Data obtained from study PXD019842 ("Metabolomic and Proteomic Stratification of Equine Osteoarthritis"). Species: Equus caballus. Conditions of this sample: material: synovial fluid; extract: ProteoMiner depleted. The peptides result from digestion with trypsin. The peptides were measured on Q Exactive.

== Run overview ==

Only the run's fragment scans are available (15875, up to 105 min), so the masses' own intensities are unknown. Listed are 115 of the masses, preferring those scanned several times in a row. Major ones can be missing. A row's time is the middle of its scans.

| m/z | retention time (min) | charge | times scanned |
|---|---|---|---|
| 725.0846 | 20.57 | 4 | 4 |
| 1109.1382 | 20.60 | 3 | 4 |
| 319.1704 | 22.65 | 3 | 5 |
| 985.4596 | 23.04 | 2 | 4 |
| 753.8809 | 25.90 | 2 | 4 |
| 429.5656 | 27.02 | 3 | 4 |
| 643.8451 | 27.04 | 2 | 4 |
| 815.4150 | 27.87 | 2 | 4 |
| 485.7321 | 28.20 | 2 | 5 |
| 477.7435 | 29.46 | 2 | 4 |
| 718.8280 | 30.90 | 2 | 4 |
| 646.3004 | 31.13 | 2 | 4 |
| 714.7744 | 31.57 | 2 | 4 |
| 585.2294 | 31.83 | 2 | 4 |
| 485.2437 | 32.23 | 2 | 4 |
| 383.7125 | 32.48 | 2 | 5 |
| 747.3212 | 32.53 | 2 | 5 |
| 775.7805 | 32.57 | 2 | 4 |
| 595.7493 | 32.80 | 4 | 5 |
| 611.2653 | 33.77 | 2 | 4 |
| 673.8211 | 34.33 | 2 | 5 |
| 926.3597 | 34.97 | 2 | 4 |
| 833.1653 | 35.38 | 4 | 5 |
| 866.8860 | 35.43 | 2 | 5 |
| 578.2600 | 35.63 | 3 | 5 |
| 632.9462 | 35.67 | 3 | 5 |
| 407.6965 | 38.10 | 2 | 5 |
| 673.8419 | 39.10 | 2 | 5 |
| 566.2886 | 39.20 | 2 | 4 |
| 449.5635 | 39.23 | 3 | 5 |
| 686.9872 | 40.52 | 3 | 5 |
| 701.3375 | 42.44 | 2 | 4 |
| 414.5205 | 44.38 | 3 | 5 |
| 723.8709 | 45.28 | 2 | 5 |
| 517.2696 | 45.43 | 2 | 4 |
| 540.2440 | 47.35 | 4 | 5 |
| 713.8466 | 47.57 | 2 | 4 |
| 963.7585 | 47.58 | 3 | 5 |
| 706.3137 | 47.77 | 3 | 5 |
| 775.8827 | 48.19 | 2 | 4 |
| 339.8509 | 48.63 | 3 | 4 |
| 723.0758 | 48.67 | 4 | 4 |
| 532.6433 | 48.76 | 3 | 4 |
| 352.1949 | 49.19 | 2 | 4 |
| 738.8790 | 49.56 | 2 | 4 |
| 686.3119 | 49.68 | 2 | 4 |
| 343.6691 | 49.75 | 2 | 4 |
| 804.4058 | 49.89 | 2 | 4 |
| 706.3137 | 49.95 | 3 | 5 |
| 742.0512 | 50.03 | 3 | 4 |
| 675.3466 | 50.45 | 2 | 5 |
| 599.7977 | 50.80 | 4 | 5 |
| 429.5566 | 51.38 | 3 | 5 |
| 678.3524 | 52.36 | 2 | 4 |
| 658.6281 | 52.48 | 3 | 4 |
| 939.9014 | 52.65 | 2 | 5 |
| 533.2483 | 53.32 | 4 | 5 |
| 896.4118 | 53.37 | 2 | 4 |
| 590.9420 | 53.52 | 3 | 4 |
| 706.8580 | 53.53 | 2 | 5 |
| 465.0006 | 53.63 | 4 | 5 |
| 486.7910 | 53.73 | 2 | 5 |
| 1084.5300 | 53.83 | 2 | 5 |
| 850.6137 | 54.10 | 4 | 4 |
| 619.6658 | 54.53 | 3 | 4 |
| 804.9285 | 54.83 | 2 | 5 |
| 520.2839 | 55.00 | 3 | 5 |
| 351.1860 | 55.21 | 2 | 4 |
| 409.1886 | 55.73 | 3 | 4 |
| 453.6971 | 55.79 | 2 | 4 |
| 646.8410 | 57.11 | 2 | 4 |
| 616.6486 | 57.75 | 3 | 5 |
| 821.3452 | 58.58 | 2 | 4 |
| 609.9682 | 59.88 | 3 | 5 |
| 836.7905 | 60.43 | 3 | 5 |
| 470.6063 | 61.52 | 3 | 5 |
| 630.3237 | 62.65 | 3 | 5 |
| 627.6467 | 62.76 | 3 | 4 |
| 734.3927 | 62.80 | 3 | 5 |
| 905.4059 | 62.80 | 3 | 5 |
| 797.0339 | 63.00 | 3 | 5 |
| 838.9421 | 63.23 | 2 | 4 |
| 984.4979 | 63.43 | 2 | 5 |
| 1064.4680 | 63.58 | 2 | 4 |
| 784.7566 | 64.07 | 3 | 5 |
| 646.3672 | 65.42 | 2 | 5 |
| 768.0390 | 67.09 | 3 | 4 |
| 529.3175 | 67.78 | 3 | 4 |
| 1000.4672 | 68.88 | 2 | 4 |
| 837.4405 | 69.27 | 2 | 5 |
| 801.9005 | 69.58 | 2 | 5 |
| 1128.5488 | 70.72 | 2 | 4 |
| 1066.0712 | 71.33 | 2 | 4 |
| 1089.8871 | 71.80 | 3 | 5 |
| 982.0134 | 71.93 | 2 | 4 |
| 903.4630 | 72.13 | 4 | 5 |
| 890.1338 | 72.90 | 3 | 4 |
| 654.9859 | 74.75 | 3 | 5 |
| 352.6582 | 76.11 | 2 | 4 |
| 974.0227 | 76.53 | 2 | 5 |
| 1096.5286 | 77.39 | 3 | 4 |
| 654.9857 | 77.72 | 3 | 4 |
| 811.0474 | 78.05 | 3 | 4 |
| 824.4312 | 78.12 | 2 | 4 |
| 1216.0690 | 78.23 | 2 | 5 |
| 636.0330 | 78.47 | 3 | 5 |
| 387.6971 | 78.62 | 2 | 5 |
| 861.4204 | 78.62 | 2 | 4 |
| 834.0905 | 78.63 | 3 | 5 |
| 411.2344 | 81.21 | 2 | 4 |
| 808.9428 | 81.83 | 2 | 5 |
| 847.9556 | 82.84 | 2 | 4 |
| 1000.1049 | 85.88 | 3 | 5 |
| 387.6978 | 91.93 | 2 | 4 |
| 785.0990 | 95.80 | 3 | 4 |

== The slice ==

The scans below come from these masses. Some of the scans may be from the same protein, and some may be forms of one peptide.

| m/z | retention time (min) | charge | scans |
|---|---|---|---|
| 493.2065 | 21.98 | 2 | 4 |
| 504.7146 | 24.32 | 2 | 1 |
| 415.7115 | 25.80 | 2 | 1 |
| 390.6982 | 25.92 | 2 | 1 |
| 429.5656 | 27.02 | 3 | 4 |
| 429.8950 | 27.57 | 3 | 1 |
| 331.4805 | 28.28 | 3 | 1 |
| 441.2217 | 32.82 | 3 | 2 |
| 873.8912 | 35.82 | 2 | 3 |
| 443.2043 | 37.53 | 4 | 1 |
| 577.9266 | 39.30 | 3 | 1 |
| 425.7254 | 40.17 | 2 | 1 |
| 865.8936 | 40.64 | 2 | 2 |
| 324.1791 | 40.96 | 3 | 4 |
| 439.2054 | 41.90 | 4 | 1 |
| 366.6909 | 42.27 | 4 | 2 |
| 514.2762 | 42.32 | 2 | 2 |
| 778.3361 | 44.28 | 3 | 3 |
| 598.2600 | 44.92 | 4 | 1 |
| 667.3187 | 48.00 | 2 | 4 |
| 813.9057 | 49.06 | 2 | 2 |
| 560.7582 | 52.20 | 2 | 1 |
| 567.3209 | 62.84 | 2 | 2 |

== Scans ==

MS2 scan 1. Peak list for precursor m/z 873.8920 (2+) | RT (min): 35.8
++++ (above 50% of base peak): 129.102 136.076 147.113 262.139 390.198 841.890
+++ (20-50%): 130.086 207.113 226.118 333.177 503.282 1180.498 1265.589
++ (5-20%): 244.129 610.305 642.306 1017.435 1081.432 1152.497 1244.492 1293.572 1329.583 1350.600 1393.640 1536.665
Peaks accounted for: {"147.113": "y1 +K", "262.139": "y2 +D", "333.177": "y3 +A", "390.198": "y4 +G", "503.282": "y5 +I", "642.306": "y11++", "1081.432": "b9", "1244.492": "b10 +Y", "129.102": "y1-H2O", "130.086": "y1-NH3", "244.129": "y2-H2O", "1265.589": "y11-H2O", "610.305": "y11-CH4SO++", "1017.435": "b9-CH4SO", "1180.498": "b10-CH4SO", "1350.600": "b12-CH4SO", "1536.665": "b14-CH4SO", "207.113": "a2", "841.890": "p-CH4SO++", "136.076": "Y immonium"}
Top candidate: AYNDM[+15.9949]REANYIGADK, 99%

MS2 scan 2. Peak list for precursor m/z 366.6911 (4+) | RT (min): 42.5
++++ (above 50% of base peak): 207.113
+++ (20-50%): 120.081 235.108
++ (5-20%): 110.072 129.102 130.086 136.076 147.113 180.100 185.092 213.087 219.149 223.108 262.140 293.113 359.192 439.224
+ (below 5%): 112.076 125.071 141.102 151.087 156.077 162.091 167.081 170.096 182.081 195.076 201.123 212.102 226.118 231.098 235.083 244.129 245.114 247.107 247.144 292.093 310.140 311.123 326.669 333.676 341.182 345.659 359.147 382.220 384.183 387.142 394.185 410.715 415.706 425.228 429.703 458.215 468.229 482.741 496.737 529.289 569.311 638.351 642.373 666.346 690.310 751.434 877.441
Peaks accounted for: {"147.113": "y1 +K", "262.140": "y2 +D", "359.192": "y3 +P", "180.100": "y3++", "569.311": "y10++", "213.087": "b2 +DP", "384.183": "b6++", "468.229": "b8++ +PA", "496.737": "b9++ +G", "129.102": "y1-H2O", "130.086": "y1-NH3", "244.129": "y2-H2O", "245.114": "y2-NH3", "341.182": "y3-H2O", "666.346": "y12-NH3++", "195.076": "b2-H2O", "185.092": "a2", "226.118": "PAG internal", "382.220": "RPAG internal", "110.072": "H immonium", "120.081": "F immonium"}
Top candidate: DPNHFRPAGLPDK, 99%

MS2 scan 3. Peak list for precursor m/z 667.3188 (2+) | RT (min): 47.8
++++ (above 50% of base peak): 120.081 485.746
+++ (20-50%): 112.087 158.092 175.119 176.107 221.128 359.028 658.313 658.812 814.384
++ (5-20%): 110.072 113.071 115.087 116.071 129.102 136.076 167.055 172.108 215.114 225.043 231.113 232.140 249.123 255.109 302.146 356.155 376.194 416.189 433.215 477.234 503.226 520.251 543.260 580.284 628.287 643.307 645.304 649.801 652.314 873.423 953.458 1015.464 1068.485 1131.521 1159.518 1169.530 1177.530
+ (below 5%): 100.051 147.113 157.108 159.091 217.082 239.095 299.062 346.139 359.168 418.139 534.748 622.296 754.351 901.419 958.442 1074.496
Peaks accounted for: {"175.119": "y1 +R", "232.140": "y2 +G", "376.194": "y4 +GS", "433.215": "y5 +G", "580.284": "y6 +F", "814.384": "y8 +FS", "485.746": "y9++ +R", "543.260": "y10++ +D", "249.123": "b2 +FT", "520.251": "b4 +DR", "754.351": "b6 +FS", "901.419": "b7 +F", "958.442": "b8 +G", "1015.464": "b9 +G", "1159.518": "b11 +SG", "157.108": "y1-H2O", "158.092": "y1-NH3", "215.114": "y2-NH3", "302.146": "y3-NH3", "359.168": "y4-NH3", "416.189": "y5-NH3", "953.458": "y9-NH3", "477.234": "y9-NH3++", "1068.485": "y10-NH3", "534.748": "y10-NH3++", "1169.530": "y11-NH3", "231.113": "b2-H2O", "346.139": "b3-H2O", "503.226": "b4-NH3", "221.128": "a2", "873.423": "a7", "1131.521": "a11", "658.313": "p-H2O++", "217.082": "TD internal", "112.087": "R-NH3 immonium", "120.081": "F immonium", "658.812": "p-H2O++ isotope"}
Top candidate: FTDRFSFGGSGR, 99%

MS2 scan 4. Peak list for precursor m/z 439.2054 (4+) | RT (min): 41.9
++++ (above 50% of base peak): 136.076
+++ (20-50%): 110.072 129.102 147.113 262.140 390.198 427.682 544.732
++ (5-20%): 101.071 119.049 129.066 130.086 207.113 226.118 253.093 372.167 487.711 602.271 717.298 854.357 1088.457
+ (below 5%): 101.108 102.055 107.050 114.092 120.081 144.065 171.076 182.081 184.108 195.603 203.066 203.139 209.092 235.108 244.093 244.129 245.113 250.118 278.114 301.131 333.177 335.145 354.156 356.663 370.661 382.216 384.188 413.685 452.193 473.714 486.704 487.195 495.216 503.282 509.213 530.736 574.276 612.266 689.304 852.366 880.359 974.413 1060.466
Peaks accounted for: {"147.113": "y1 +K", "262.140": "y2 +D", "333.177": "y3 +A", "390.198": "y4 +G", "195.603": "y4++", "503.282": "y5 +I", "235.108": "b2 +AY", "372.167": "b3 +H", "487.195": "b4 +D", "452.193": "b7++ +MRE", "974.413": "b8 +A", "487.711": "b8++", "1088.457": "b9 +N", "544.732": "b9++", "129.102": "y1-H2O", "130.086": "y1-NH3", "244.129": "y2-H2O", "245.113": "y2-NH3", "354.156": "b3-H2O", "207.113": "a2", "1060.466": "a9", "101.071": "GA-CO internal", "129.066": "GA internal", "244.093": "GAD internal", "250.118": "NY-CO internal", "253.093": "HD internal", "278.114": "NY internal", "301.131": "YH internal", "101.108": "K immonium", "102.055": "E immonium", "110.072": "H immonium", "136.076": "Y immonium"}
Top candidate: AYHDMREANYIGADK, 99%

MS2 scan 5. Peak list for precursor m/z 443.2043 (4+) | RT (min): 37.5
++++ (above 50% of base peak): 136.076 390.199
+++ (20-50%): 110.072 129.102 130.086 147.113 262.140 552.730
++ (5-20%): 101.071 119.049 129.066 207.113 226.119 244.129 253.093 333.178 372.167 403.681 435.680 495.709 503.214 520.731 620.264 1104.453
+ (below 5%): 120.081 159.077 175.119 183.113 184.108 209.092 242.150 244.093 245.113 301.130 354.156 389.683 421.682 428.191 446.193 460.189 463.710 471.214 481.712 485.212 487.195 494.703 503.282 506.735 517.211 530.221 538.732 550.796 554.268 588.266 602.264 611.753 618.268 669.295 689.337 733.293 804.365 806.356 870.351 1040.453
Compared with scan 4, this peptide measures about 16.00 Da heavier. Recurring here: scan 4's b3, b4, y1, y2, y3, y4 and y5. Moved by the same mass, divided by the ion's charge: that scan's b7++ to 460.189, b8++ to 495.709, b9 to 1104.453, b9++ to 552.730.
Peaks accounted for: {"147.113": "y1 +K", "262.140": "y2 +D", "333.178": "y3 +A", "390.199": "y4 +G", "503.282": "y5 +I", "372.167": "b3 +AYH", "487.195": "b4 +D", "460.189": "b7++ +M[+15.9949]RE", "495.709": "b8++ +A", "1104.453": "b9 +N", "552.730": "b9++", "129.102": "y1-H2O", "130.086": "y1-NH3", "244.129": "y2-H2O", "245.113": "y2-NH3", "354.156": "b3-H2O", "1040.453": "b9-CH4SO", "207.113": "a2", "101.071": "GA-CO internal", "129.066": "GA internal", "242.150": "IGA internal", "244.093": "GAD internal", "253.093": "HD internal", "301.130": "YH internal", "110.072": "H immonium", "136.076": "Y immonium"}
Top candidate: AYHDM[+15.9949]REANYIGADK, 99%

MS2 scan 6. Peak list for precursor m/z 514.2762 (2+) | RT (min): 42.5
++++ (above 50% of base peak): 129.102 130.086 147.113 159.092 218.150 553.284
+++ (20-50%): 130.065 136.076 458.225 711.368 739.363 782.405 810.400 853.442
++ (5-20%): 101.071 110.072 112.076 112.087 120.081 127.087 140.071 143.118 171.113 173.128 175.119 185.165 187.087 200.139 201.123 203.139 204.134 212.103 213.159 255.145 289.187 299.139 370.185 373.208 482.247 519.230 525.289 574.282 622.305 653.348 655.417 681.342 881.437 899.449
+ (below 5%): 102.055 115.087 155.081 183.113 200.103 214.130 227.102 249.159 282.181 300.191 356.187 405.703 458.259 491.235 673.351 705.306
Peaks accounted for: {"147.113": "y1 +K", "218.150": "y2 +A", "289.187": "y3 +A", "214.130": "b1 +[+57.0215]-R", "482.247": "b5", "553.284": "b6 +A", "739.363": "b7 +W", "370.185": "b7++", "810.400": "b8 +A", "405.703": "b8++", "881.437": "b9 +A", "129.102": "y1-H2O", "130.086": "y1-NH3", "200.139": "y2-H2O", "201.123": "y2-NH3", "525.289": "a6", "711.368": "a7", "782.405": "a8", "853.442": "a9", "127.087": "GP-CO internal", "155.081": "GP internal", "212.103": "GPG internal", "112.087": "R-NH3 immonium", "159.092": "W immonium"}
Top candidate: [+57.0215]-RGPGGAWAAK, 50%

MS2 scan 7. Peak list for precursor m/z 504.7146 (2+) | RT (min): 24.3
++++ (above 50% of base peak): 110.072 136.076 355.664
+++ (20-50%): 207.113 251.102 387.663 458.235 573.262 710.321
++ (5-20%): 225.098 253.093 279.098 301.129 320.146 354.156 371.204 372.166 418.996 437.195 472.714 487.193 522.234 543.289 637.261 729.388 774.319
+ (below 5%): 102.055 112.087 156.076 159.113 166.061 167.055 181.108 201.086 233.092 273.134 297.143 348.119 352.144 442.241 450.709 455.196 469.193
Peaks accounted for: {"522.234": "y4", "637.261": "y5 +D", "774.319": "y6 +H", "387.663": "y6++", "469.193": "y7++ +Y", "372.166": "b3 +AYH", "487.193": "b4 +D", "201.086": "y2-H2O", "458.235": "y4-CH4SO", "573.262": "y5-CH4SO", "710.321": "y6-CH4SO", "355.664": "y6-CH4SO++", "437.195": "y7-CH4SO++", "354.156": "b3-H2O", "207.113": "a2", "472.714": "p-CH4SO++", "225.098": "HD-CO internal", "253.093": "HD internal", "273.134": "YH-CO internal", "301.129": "YH internal", "102.055": "E immonium", "110.072": "H immonium", "112.087": "R-NH3 immonium", "136.076": "Y immonium"}
Top candidate: AYHDM[+15.9949]REA, 98%

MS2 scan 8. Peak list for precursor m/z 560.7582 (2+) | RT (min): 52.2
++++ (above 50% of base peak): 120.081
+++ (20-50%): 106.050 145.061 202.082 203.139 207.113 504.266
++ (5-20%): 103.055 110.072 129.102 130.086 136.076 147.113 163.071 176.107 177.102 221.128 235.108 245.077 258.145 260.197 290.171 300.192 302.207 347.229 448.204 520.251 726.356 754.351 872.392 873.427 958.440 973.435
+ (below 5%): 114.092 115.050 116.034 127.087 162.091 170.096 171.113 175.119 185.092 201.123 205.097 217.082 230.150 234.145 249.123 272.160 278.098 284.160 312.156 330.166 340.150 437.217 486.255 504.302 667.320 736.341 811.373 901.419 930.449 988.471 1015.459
Against scan 3, this peptide measures about 213.12 Da lighter. Recurring here: that scan's b2, b4, b6, b7, b8 and b9. Shifted by that mass: that scan's y4 to 163.071 (y2 here).
Peaks accounted for: {"106.050": "y1 +S", "163.071": "y2 +G", "872.392": "y8", "973.435": "y9 +T", "249.123": "b2 +FT", "520.251": "b4 +DR", "667.320": "b5 +F", "754.351": "b6 +S", "901.419": "b7 +F", "958.440": "b8 +G", "1015.459": "b9 +G", "145.061": "y2-H2O", "202.082": "y3-H2O", "736.341": "b6-H2O", "221.128": "a2", "726.356": "a6", "873.427": "a7", "930.449": "a8", "120.081": "F immonium"}
Top candidate: FTDRFSFGGS, 99%

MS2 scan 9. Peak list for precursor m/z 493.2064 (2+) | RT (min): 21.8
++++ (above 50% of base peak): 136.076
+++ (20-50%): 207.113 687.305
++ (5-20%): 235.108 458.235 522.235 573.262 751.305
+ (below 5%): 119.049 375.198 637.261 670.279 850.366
Peaks accounted for: {"375.198": "y3 +REA", "522.235": "y4 +M[+15.9949]", "637.261": "y5 +D", "751.305": "y6 +N", "235.108": "b2 +AY", "458.235": "y4-CH4SO", "573.262": "y5-CH4SO", "687.305": "y6-CH4SO", "850.366": "y7-CH4SO", "207.113": "a2", "136.076": "Y immonium"}
Top candidate: AYNDM[+15.9949]REA, 99%

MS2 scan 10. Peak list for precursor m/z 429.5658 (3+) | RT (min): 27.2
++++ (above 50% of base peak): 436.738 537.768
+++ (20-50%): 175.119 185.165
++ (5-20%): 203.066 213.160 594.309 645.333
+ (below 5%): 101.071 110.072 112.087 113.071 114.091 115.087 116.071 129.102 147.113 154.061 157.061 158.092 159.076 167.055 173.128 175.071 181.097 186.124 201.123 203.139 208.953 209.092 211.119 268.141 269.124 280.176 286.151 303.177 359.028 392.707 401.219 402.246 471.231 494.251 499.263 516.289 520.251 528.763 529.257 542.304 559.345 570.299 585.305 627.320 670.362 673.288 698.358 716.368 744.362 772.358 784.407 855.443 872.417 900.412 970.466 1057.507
Peaks accounted for: {"175.119": "y1 +R", "303.177": "y2 +Q", "402.246": "y3 +V", "516.289": "y4 +N", "645.333": "y5 +E", "401.219": "y6++ +R", "436.738": "y7++ +A", "494.251": "y8++ +D", "537.768": "y9++ +S", "594.309": "y10++ +I", "213.160": "b2 +VI", "158.092": "y1-NH3", "286.151": "y2-NH3", "499.263": "y4-NH3", "627.320": "y5-H2O", "784.407": "y6-NH3", "392.707": "y6-NH3++", "855.443": "y7-NH3", "970.466": "y8-NH3", "1057.507": "y9-NH3", "528.763": "y9-H2O++", "529.257": "y9-NH3++", "585.305": "y10-H2O++", "185.165": "a2", "173.128": "IS-CO internal", "175.071": "SD-CO internal", "201.123": "IS internal", "203.066": "SD internal", "471.231": "AREN internal", "101.071": "Q immonium", "112.087": "R-NH3 immonium"}
Top candidate: VISDARENVQR, 99%

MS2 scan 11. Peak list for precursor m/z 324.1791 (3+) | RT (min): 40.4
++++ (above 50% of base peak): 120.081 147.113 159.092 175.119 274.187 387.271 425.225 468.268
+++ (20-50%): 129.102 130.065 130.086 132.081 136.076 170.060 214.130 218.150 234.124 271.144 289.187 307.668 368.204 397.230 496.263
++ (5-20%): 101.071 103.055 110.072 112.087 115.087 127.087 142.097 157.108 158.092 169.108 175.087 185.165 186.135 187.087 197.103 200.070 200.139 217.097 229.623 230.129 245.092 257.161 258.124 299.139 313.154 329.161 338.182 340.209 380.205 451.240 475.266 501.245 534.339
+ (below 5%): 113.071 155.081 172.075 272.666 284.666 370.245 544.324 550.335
Peaks accounted for: {"147.113": "y1 +K", "218.150": "y2 +A", "289.187": "y3 +A", "475.266": "y4 +W", "214.130": "b2 +RG", "368.204": "b4 +PG", "425.225": "b5 +G", "496.263": "b6 +A", "129.102": "y1-H2O", "130.086": "y1-NH3", "200.139": "y2-H2O", "229.623": "y4-NH3++", "197.103": "b2-NH3", "186.135": "a2", "340.209": "a4", "397.230": "a5", "468.268": "a6", "329.161": "AWA internal", "112.087": "R-NH3 immonium", "159.092": "W immonium"}
Top candidate: RGPGGAWAAK, 99%

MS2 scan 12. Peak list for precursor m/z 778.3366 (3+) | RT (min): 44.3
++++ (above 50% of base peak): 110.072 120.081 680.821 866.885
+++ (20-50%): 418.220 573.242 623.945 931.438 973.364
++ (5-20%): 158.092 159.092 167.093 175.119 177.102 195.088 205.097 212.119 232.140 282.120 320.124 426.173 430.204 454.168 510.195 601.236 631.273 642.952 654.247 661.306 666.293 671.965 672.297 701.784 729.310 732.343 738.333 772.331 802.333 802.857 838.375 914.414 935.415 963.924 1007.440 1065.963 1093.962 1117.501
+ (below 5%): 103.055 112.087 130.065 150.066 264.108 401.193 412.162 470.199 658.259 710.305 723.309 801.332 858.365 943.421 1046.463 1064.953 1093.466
Peaks accounted for: {"175.119": "y1 +R", "232.140": "y2 +G", "418.220": "y3 +W", "661.306": "y5 +NE", "732.343": "y6 +A", "931.438": "y8 +QA", "1046.463": "y9 +D", "1117.501": "y10 +A", "680.821": "y12++ +SR", "738.333": "y13++ +D", "802.857": "y14++ +E", "838.375": "y15++ +A", "866.885": "y16++ +G", "935.415": "y17++ +H", "963.924": "y18++ +G", "1007.440": "y19++ +S", "671.965": "y19+++", "1064.953": "y20++ +D", "710.305": "y20+++", "1093.466": "y21++ +G", "729.310": "y21+++", "205.097": "b2 +FG", "320.124": "b3 +D", "601.236": "b6 +SGH", "658.259": "b7 +G", "973.364": "b10 +AED", "701.784": "b14++", "801.332": "b16++ +QA", "158.092": "y1-NH3", "401.193": "y3-NH3", "914.414": "y8-NH3", "858.365": "y16-NH3++", "177.102": "a2", "573.242": "a6", "772.331": "p-H2O+++", "167.093": "GH-CO internal", "195.088": "GH internal", "264.108": "SGH-H2O internal", "282.120": "SGH internal", "430.204": "DSRA internal", "110.072": "H immonium", "112.087": "R-NH3 immonium", "120.081": "F immonium", "159.092": "W immonium", "672.297": "y19+++ isotope", "1093.962": "y21++ isotope"}
Top candidate: FGDSGHGAEDSRADQAANEWGR, 99%

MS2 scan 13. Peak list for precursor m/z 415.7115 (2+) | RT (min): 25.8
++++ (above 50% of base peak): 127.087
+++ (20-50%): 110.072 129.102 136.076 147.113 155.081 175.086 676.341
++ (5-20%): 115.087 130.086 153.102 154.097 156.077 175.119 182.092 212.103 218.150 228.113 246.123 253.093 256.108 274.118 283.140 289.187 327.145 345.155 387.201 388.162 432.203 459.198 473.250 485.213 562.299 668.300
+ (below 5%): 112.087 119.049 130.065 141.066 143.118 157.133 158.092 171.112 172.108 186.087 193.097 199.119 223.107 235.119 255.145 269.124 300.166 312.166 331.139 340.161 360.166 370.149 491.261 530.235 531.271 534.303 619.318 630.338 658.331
Compared with scan 11, this peptide measures about 140.11 Da lighter. Recurring here: that scan's y1, y2 and y3.
Peaks accounted for: {"147.113": "y1 +K", "218.150": "y2 +A", "289.187": "y3 +A", "491.261": "y4 +W[+15.9949]", "562.299": "y5 +A", "619.318": "y6 +G", "676.341": "y7 +G", "387.201": "y8++ +P", "155.081": "b2 +GP", "212.103": "b3 +G", "269.124": "b4 +G", "340.161": "b5 +A", "129.102": "y1-H2O", "130.086": "y1-NH3", "473.250": "y4-H2O", "127.087": "a2", "312.166": "a5", "186.087": "GGA internal", "283.140": "PGGA internal", "331.139": "GAW[+15.9949] internal", "345.155": "AW[+15.9949]A internal", "388.162": "GGAW[+15.9949] internal", "485.213": "PGGAW[+15.9949] internal"}
Top candidate: GPGGAW[+15.9949]AAK, 90%

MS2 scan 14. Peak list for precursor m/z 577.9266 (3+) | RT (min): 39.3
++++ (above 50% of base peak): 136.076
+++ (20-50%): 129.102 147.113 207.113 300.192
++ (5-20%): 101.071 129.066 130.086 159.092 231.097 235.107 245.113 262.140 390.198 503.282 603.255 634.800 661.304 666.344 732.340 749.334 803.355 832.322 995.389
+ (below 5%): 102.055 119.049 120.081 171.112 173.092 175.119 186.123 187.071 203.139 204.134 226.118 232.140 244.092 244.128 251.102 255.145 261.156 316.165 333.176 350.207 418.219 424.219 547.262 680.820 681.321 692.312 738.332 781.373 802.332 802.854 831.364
Relative to scan 1, the neutral mass is about 15.01 Da lighter. The peaks in common include scan 1's y1, y2, y3, y4 and y5. Moved by the same mass, divided by the ion's charge: that scan's y11++ to 634.800.
Peaks accounted for: {"147.113": "y1 +K", "262.140": "y2 +D", "333.176": "y3 +A", "390.198": "y4 +G", "503.282": "y5 +I", "666.344": "y6 +Y", "781.373": "y7 +N[+0.9840]", "634.800": "y11++", "692.312": "y12++ +D", "749.334": "y13++ +N", "235.107": "b2 +AY", "129.102": "y1-H2O", "130.086": "y1-NH3", "244.128": "y2-H2O", "245.113": "y2-NH3", "207.113": "a2", "101.071": "GA-CO internal", "129.066": "GA internal", "171.112": "IG internal", "187.071": "AN[+0.9840] internal", "244.092": "GAD internal", "102.055": "E immonium", "136.076": "Y immonium"}
Top candidate: AYNDMREAN[+0.9840]YIGADK, 98%

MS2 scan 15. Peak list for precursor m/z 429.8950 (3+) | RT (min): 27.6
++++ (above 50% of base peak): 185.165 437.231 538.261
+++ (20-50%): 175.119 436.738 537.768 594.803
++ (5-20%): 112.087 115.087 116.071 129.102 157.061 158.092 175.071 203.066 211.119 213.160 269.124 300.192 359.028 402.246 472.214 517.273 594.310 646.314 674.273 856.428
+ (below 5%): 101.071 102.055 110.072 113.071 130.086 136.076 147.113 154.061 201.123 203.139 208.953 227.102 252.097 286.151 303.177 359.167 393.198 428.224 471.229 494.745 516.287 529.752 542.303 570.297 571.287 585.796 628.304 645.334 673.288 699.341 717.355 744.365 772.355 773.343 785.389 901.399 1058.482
Against scan 10, this peptide measures about 0.99 Da heavier. The peaks in common include scan 10's b2, y1, y2 and y3. Shifted by that mass, divided by the ion's charge: that scan's y4 to 517.273, y5 to 646.314, y7++ to 437.231, y8++ to 494.745, y9++ to 538.261.
Peaks accounted for: {"175.119": "y1 +R", "303.177": "y2 +Q", "402.246": "y3 +V", "517.273": "y4 +N[+0.9840]", "646.314": "y5 +E", "437.231": "y7++ +AR", "494.745": "y8++ +D", "538.261": "y9++ +S", "594.803": "y10++ +I", "213.160": "b2 +VI", "300.192": "b3 +S", "158.092": "y1-NH3", "286.151": "y2-NH3", "628.304": "y5-H2O", "785.389": "y6-NH3", "393.198": "y6-NH3++", "856.428": "y7-NH3", "428.224": "y7-H2O++", "1058.482": "y9-NH3", "529.752": "y9-NH3++", "585.796": "y10-H2O++", "185.165": "a2", "175.071": "SD-CO internal", "201.123": "IS internal", "203.066": "SD internal", "472.214": "DARE internal", "101.071": "Q immonium", "102.055": "E immonium", "112.087": "R-NH3 immonium"}
Top candidate: VISDAREN[+0.9840]VQR, 98%

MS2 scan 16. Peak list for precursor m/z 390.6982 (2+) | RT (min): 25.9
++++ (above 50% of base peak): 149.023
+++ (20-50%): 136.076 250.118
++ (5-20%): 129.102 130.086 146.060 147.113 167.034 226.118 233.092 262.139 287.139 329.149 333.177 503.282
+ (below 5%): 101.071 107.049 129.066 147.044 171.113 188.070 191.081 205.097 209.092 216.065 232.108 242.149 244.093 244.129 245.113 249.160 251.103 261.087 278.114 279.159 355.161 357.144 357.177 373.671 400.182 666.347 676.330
Against scan 4, this peptide measures about 973.41 Da lighter. The peaks in common include that scan's y1, y2, y3 and y5.
Peaks accounted for: {"147.113": "y1 +K", "262.139": "y2 +D", "333.177": "y3 +A", "503.282": "y5 +IG", "666.347": "y6 +Y", "278.114": "b2 +NY", "129.102": "y1-H2O", "130.086": "y1-NH3", "244.129": "y2-H2O", "245.113": "y2-NH3", "261.087": "b2-NH3", "250.118": "a2", "242.149": "IGA internal", "244.093": "GAD internal", "357.177": "IGAD internal", "136.076": "Y immonium"}
Top candidate: NYIGADK, 99%

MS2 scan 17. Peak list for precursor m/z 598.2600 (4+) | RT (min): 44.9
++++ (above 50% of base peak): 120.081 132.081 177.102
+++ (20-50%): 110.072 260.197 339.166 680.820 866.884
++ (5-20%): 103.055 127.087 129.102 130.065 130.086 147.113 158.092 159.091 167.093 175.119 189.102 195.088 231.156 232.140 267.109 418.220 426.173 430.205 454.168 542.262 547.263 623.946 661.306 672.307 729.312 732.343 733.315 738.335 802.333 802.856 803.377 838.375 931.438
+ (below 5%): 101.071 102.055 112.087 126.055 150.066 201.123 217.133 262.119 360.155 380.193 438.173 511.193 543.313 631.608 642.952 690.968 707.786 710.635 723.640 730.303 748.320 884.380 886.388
Relative to scan 12, the neutral mass is about 57.02 Da heavier. The peaks in common include scan 12's y6, y8, y12++, y13++, y14++, y15++, y16++ and y21+++. Shifted by that mass: that scan's b2 to 262.119.
Peaks accounted for: {"175.119": "y1 +R", "232.140": "y2 +G", "418.220": "y3 +W", "547.263": "y4 +E", "661.306": "y5 +N", "732.343": "y6 +A", "803.377": "y7 +A", "931.438": "y8 +Q", "680.820": "y12++", "738.335": "y13++ +D", "802.856": "y14++ +E", "838.375": "y15++ +A", "866.884": "y16++ +G", "623.946": "y17+++ +H", "642.952": "y18+++ +G", "729.312": "y21+++ +GDS", "262.119": "b2 +[+57.0215]-FG", "158.092": "y1-NH3", "672.307": "y12-NH3++", "177.102": "a1", "167.093": "GH-CO internal", "195.088": "GH internal", "430.205": "DSRA internal", "101.071": "Q immonium", "102.055": "E immonium", "110.072": "H immonium", "112.087": "R-NH3 immonium", "120.081": "F immonium", "159.091": "W immonium"}
Top candidate: [+57.0215]-FGDSGHGAEDSRADQAANEWGR, 65%

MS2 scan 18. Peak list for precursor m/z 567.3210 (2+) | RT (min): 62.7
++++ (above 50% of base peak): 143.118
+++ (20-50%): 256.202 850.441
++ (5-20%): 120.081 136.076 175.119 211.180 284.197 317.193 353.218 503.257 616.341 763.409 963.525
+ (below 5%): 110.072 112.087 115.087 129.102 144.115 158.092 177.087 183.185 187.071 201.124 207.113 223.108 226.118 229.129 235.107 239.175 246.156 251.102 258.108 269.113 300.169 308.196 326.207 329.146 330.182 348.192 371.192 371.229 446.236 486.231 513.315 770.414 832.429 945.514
Peaks accounted for: {"175.119": "y1 +R", "246.156": "y2 +A", "317.193": "y3 +A", "446.236": "y4 +E", "503.257": "y5 +G", "616.341": "y6 +L", "763.409": "y7 +F", "850.441": "y8 +S", "963.525": "y9 +L", "284.197": "b2 +[+57.0215]-LL", "371.229": "b3 +S", "158.092": "y1-NH3", "229.129": "y2-NH3", "300.169": "y3-NH3", "486.231": "y5-NH3", "832.429": "y8-H2O", "945.514": "y9-H2O", "353.218": "b3-H2O", "143.118": "a1", "256.202": "a2", "187.071": "GE internal", "201.124": "LS internal", "207.113": "SF-CO internal", "235.107": "SF internal", "258.108": "GEA internal", "329.146": "GEAA internal", "330.182": "LSF-H2O internal", "348.192": "LSF internal", "371.192": "LGEA internal", "112.087": "R-NH3 immonium", "120.081": "F immonium"}
Top candidate: [+57.0215]-LLSFLGEAAR, 85%

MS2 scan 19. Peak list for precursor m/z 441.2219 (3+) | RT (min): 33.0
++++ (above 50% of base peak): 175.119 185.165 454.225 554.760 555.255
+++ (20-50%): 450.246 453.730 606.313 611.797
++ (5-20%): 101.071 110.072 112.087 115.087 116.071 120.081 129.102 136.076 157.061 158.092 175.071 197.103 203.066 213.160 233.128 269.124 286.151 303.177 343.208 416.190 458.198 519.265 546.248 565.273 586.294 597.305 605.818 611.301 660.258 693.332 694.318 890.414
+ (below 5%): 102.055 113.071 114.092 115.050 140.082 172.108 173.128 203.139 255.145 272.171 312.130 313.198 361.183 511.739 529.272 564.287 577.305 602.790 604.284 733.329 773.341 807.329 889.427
Peaks accounted for: {"175.119": "y1 +R", "303.177": "y2 +Q", "450.246": "y3 +F", "565.273": "y4 +N[+0.9840]", "694.318": "y5 +E", "454.225": "y7++ +GR", "511.739": "y8++ +D", "555.255": "y9++ +S", "611.797": "y10++ +I", "213.160": "b2 +VI", "158.092": "y1-NH3", "286.151": "y2-NH3", "889.427": "y7-H2O", "890.414": "y7-NH3", "546.248": "y9-H2O++", "602.790": "y10-H2O++", "185.165": "a2", "175.071": "SD-CO internal", "203.066": "SD internal", "416.190": "SDGR internal", "458.198": "DGRE internal", "101.071": "Q immonium", "102.055": "E immonium", "112.087": "R-NH3 immonium", "120.081": "F immonium"}
Top candidate: VISDGREN[+0.9840]FQR, 95%

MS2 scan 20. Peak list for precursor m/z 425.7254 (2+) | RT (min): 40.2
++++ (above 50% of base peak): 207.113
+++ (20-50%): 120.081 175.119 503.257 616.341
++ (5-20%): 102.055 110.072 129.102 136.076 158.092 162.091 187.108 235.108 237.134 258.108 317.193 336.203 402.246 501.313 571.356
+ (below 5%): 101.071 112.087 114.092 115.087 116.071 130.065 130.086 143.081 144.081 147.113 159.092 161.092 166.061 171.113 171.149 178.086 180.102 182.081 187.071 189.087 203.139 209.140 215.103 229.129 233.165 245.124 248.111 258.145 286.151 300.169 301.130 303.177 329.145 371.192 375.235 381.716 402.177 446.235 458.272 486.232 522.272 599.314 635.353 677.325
Against scan 18, the neutral mass is about 283.19 Da lighter. Recurring here: that scan's y1, y3, y4, y5 and y6.
Peaks accounted for: {"175.119": "y1 +R", "317.193": "y3 +AA", "446.235": "y4 +E", "503.257": "y5 +G", "616.341": "y6 +L", "235.108": "b2 +SF", "158.092": "y1-NH3", "229.129": "y2-NH3", "300.169": "y3-NH3", "486.232": "y5-NH3", "599.314": "y6-NH3", "207.113": "a2", "115.087": "AA-CO internal", "143.081": "AA internal", "171.113": "LG internal", "187.071": "GE internal", "258.108": "GEA internal", "329.145": "GEAA internal", "371.192": "LGEA internal", "102.055": "E immonium", "112.087": "R-NH3 immonium", "120.081": "F immonium"}
Top candidate: SFLGEAAR, 99%

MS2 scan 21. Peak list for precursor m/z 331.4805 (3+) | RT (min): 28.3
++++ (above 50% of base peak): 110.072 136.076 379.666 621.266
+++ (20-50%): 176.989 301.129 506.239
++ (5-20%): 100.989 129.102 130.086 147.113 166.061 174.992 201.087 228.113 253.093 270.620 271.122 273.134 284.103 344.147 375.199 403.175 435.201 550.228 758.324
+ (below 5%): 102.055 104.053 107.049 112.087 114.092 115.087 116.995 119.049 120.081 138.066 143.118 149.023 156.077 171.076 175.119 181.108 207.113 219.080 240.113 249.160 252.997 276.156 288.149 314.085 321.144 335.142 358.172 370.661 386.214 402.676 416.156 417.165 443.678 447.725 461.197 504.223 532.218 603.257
Compared with scan 7, the neutral mass is about 15.99 Da lighter. Shifted by that mass, divided by the ion's charge: that scan's y4 to 506.239, y5 to 621.266, y6 to 758.324, y6++ to 379.666, y7++ to 461.197.
Peaks accounted for: {"375.199": "y3 +REA", "506.239": "y4 +M", "621.266": "y5 +D", "758.324": "y6 +H", "379.666": "y6++", "461.197": "y7++ +Y", "201.087": "y2-H2O", "358.172": "y3-NH3", "603.257": "y5-H2O", "370.661": "y6-H2O++", "443.678": "b7-NH3++", "207.113": "a2", "253.093": "HD internal", "273.134": "YH-CO internal", "288.149": "MR internal", "301.129": "YH internal", "403.175": "DMR internal", "416.156": "YHD internal", "532.218": "DMRE internal", "102.055": "E immonium", "104.053": "M immonium", "110.072": "H immonium", "112.087": "R-NH3 immonium", "136.076": "Y immonium"}
Top candidate: AYHDMREA, 99%

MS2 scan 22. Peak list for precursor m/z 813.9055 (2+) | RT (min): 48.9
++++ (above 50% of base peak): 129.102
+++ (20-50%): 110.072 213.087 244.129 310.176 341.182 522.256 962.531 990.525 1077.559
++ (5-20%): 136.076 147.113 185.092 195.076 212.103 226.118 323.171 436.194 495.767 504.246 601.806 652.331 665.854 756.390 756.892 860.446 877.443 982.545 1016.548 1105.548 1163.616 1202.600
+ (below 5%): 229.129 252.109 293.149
Against scan 2, the neutral mass is about 163.06 Da heavier. The peaks in common include scan 2's b2. Moved by the same mass: that scan's y1 to 310.176 (y2 here), y3 to 522.256 (y4 here).
Peaks accounted for: {"310.176": "y2 +KY", "522.256": "y4 +PD", "860.446": "y8", "1016.548": "y9 +R", "1163.616": "y10 +F", "756.390": "y13++ +PNH", "213.087": "b2 +DP", "1105.548": "b10", "1202.600": "b11 +P", "601.806": "b11++", "293.149": "y2-NH3", "504.246": "y4-H2O", "195.076": "b2-H2O", "185.092": "a2", "1077.559": "a10", "226.118": "PAG internal", "341.182": "PDK internal", "652.331": "PNHFR internal", "110.072": "H immonium", "136.076": "Y immonium", "756.892": "y13++ isotope"}
Top candidate: DPNHFRPAGLPDKY, 99%

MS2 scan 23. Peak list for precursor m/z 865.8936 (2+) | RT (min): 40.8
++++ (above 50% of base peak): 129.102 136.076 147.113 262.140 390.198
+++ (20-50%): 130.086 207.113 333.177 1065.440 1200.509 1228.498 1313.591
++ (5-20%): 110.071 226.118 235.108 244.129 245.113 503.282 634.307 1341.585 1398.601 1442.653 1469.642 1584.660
Compared with scan 14, this peptide measures about 0.99 Da lighter. Recurring here: that scan's b2, y1, y2, y3, y4 and y5. Moved by the same mass, divided by the ion's charge: scan 14's y11++ to 634.307.
Peaks accounted for: {"147.113": "y1 +K", "262.140": "y2 +D", "333.177": "y3 +A", "390.198": "y4 +G", "503.282": "y5 +I", "634.307": "y11++", "235.108": "b2 +AY", "1065.440": "b9", "1228.498": "b10 +Y", "1341.585": "b11 +I", "1398.601": "b12 +G", "1469.642": "b13 +A", "1584.660": "b14 +D", "129.102": "y1-H2O", "130.086": "y1-NH3", "244.129": "y2-H2O", "245.113": "y2-NH3", "207.113": "a2", "1200.509": "a10", "1313.591": "a11", "136.076": "Y immonium"}
Top candidate: AYNDMREANYIGADK, 99%

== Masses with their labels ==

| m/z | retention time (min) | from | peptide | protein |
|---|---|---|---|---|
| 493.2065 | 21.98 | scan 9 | AYNDM[+15.9949]REA | SAA1 |
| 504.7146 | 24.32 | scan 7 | AYHDM[+15.9949]REA | a variant or close relative of SAA1 |
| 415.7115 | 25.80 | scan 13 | GPGGAW[+15.9949]AAK | SAA1 |
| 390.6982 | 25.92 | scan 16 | NYIGADK | SAA1 |
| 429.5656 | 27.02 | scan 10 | VISDARENVQR | a variant or close relative of SAA1 |
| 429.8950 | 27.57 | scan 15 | VISDAREN[+0.9840]VQR | a variant or close relative of SAA1 |
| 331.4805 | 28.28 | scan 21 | AYHDMREA | a variant or close relative of SAA1 |
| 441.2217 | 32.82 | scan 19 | VISDGREN[+0.9840]FQR | a variant or close relative of SAA1 |
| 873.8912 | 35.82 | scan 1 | AYNDM[+15.9949]REANYIGADK | SAA1 |
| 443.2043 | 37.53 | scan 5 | AYHDM[+15.9949]REANYIGADK | a variant or close relative of SAA1 |
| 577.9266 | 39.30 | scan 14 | AYNDMREAN[+0.9840]YIGADK | SAA1 |
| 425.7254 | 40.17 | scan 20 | SFLGEAAR | SAA1 |
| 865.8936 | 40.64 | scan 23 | AYNDMREANYIGADK | SAA1 |
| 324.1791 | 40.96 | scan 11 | RGPGGAWAAK | SAA1 |
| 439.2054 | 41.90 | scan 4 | AYHDMREANYIGADK | a variant or close relative of SAA1 |
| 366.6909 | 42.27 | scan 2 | DPNHFRPAGLPDK | a variant or close relative of SAA1 |
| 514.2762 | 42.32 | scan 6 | [+57.0215]-RGPGGAWAAK (only a guess) | SAA1, if the peptide is right |
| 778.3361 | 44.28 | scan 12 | FGDSGHGAEDSRADQAANEWGR | a variant or close relative of SAA1 |
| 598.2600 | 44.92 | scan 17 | [+57.0215]-FGDSGHGAEDSRADQAANEWGR (uncertain) | a variant or close relative of SAA1, if the peptide is right |
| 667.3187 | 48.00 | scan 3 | FTDRFSFGGSGR | SAA1 |
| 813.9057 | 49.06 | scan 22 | DPNHFRPAGLPDKY | a variant or close relative of SAA1 |
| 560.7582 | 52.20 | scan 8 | FTDRFSFGGS | SAA1 |
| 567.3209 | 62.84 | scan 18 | [+57.0215]-LLSFLGEAAR | SAA1 |

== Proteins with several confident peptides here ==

- Scans 1, 2, 3, 4, 5, 7, 8, 9, 10, 11, 12, 13, 14, 15, 16, 18, 19, 20, 21, 22 and 23: 16 peptides of Serum amyloid A protein (SAA1, P19857) or of its close relatives. Scans 6 and 17 may belong here too.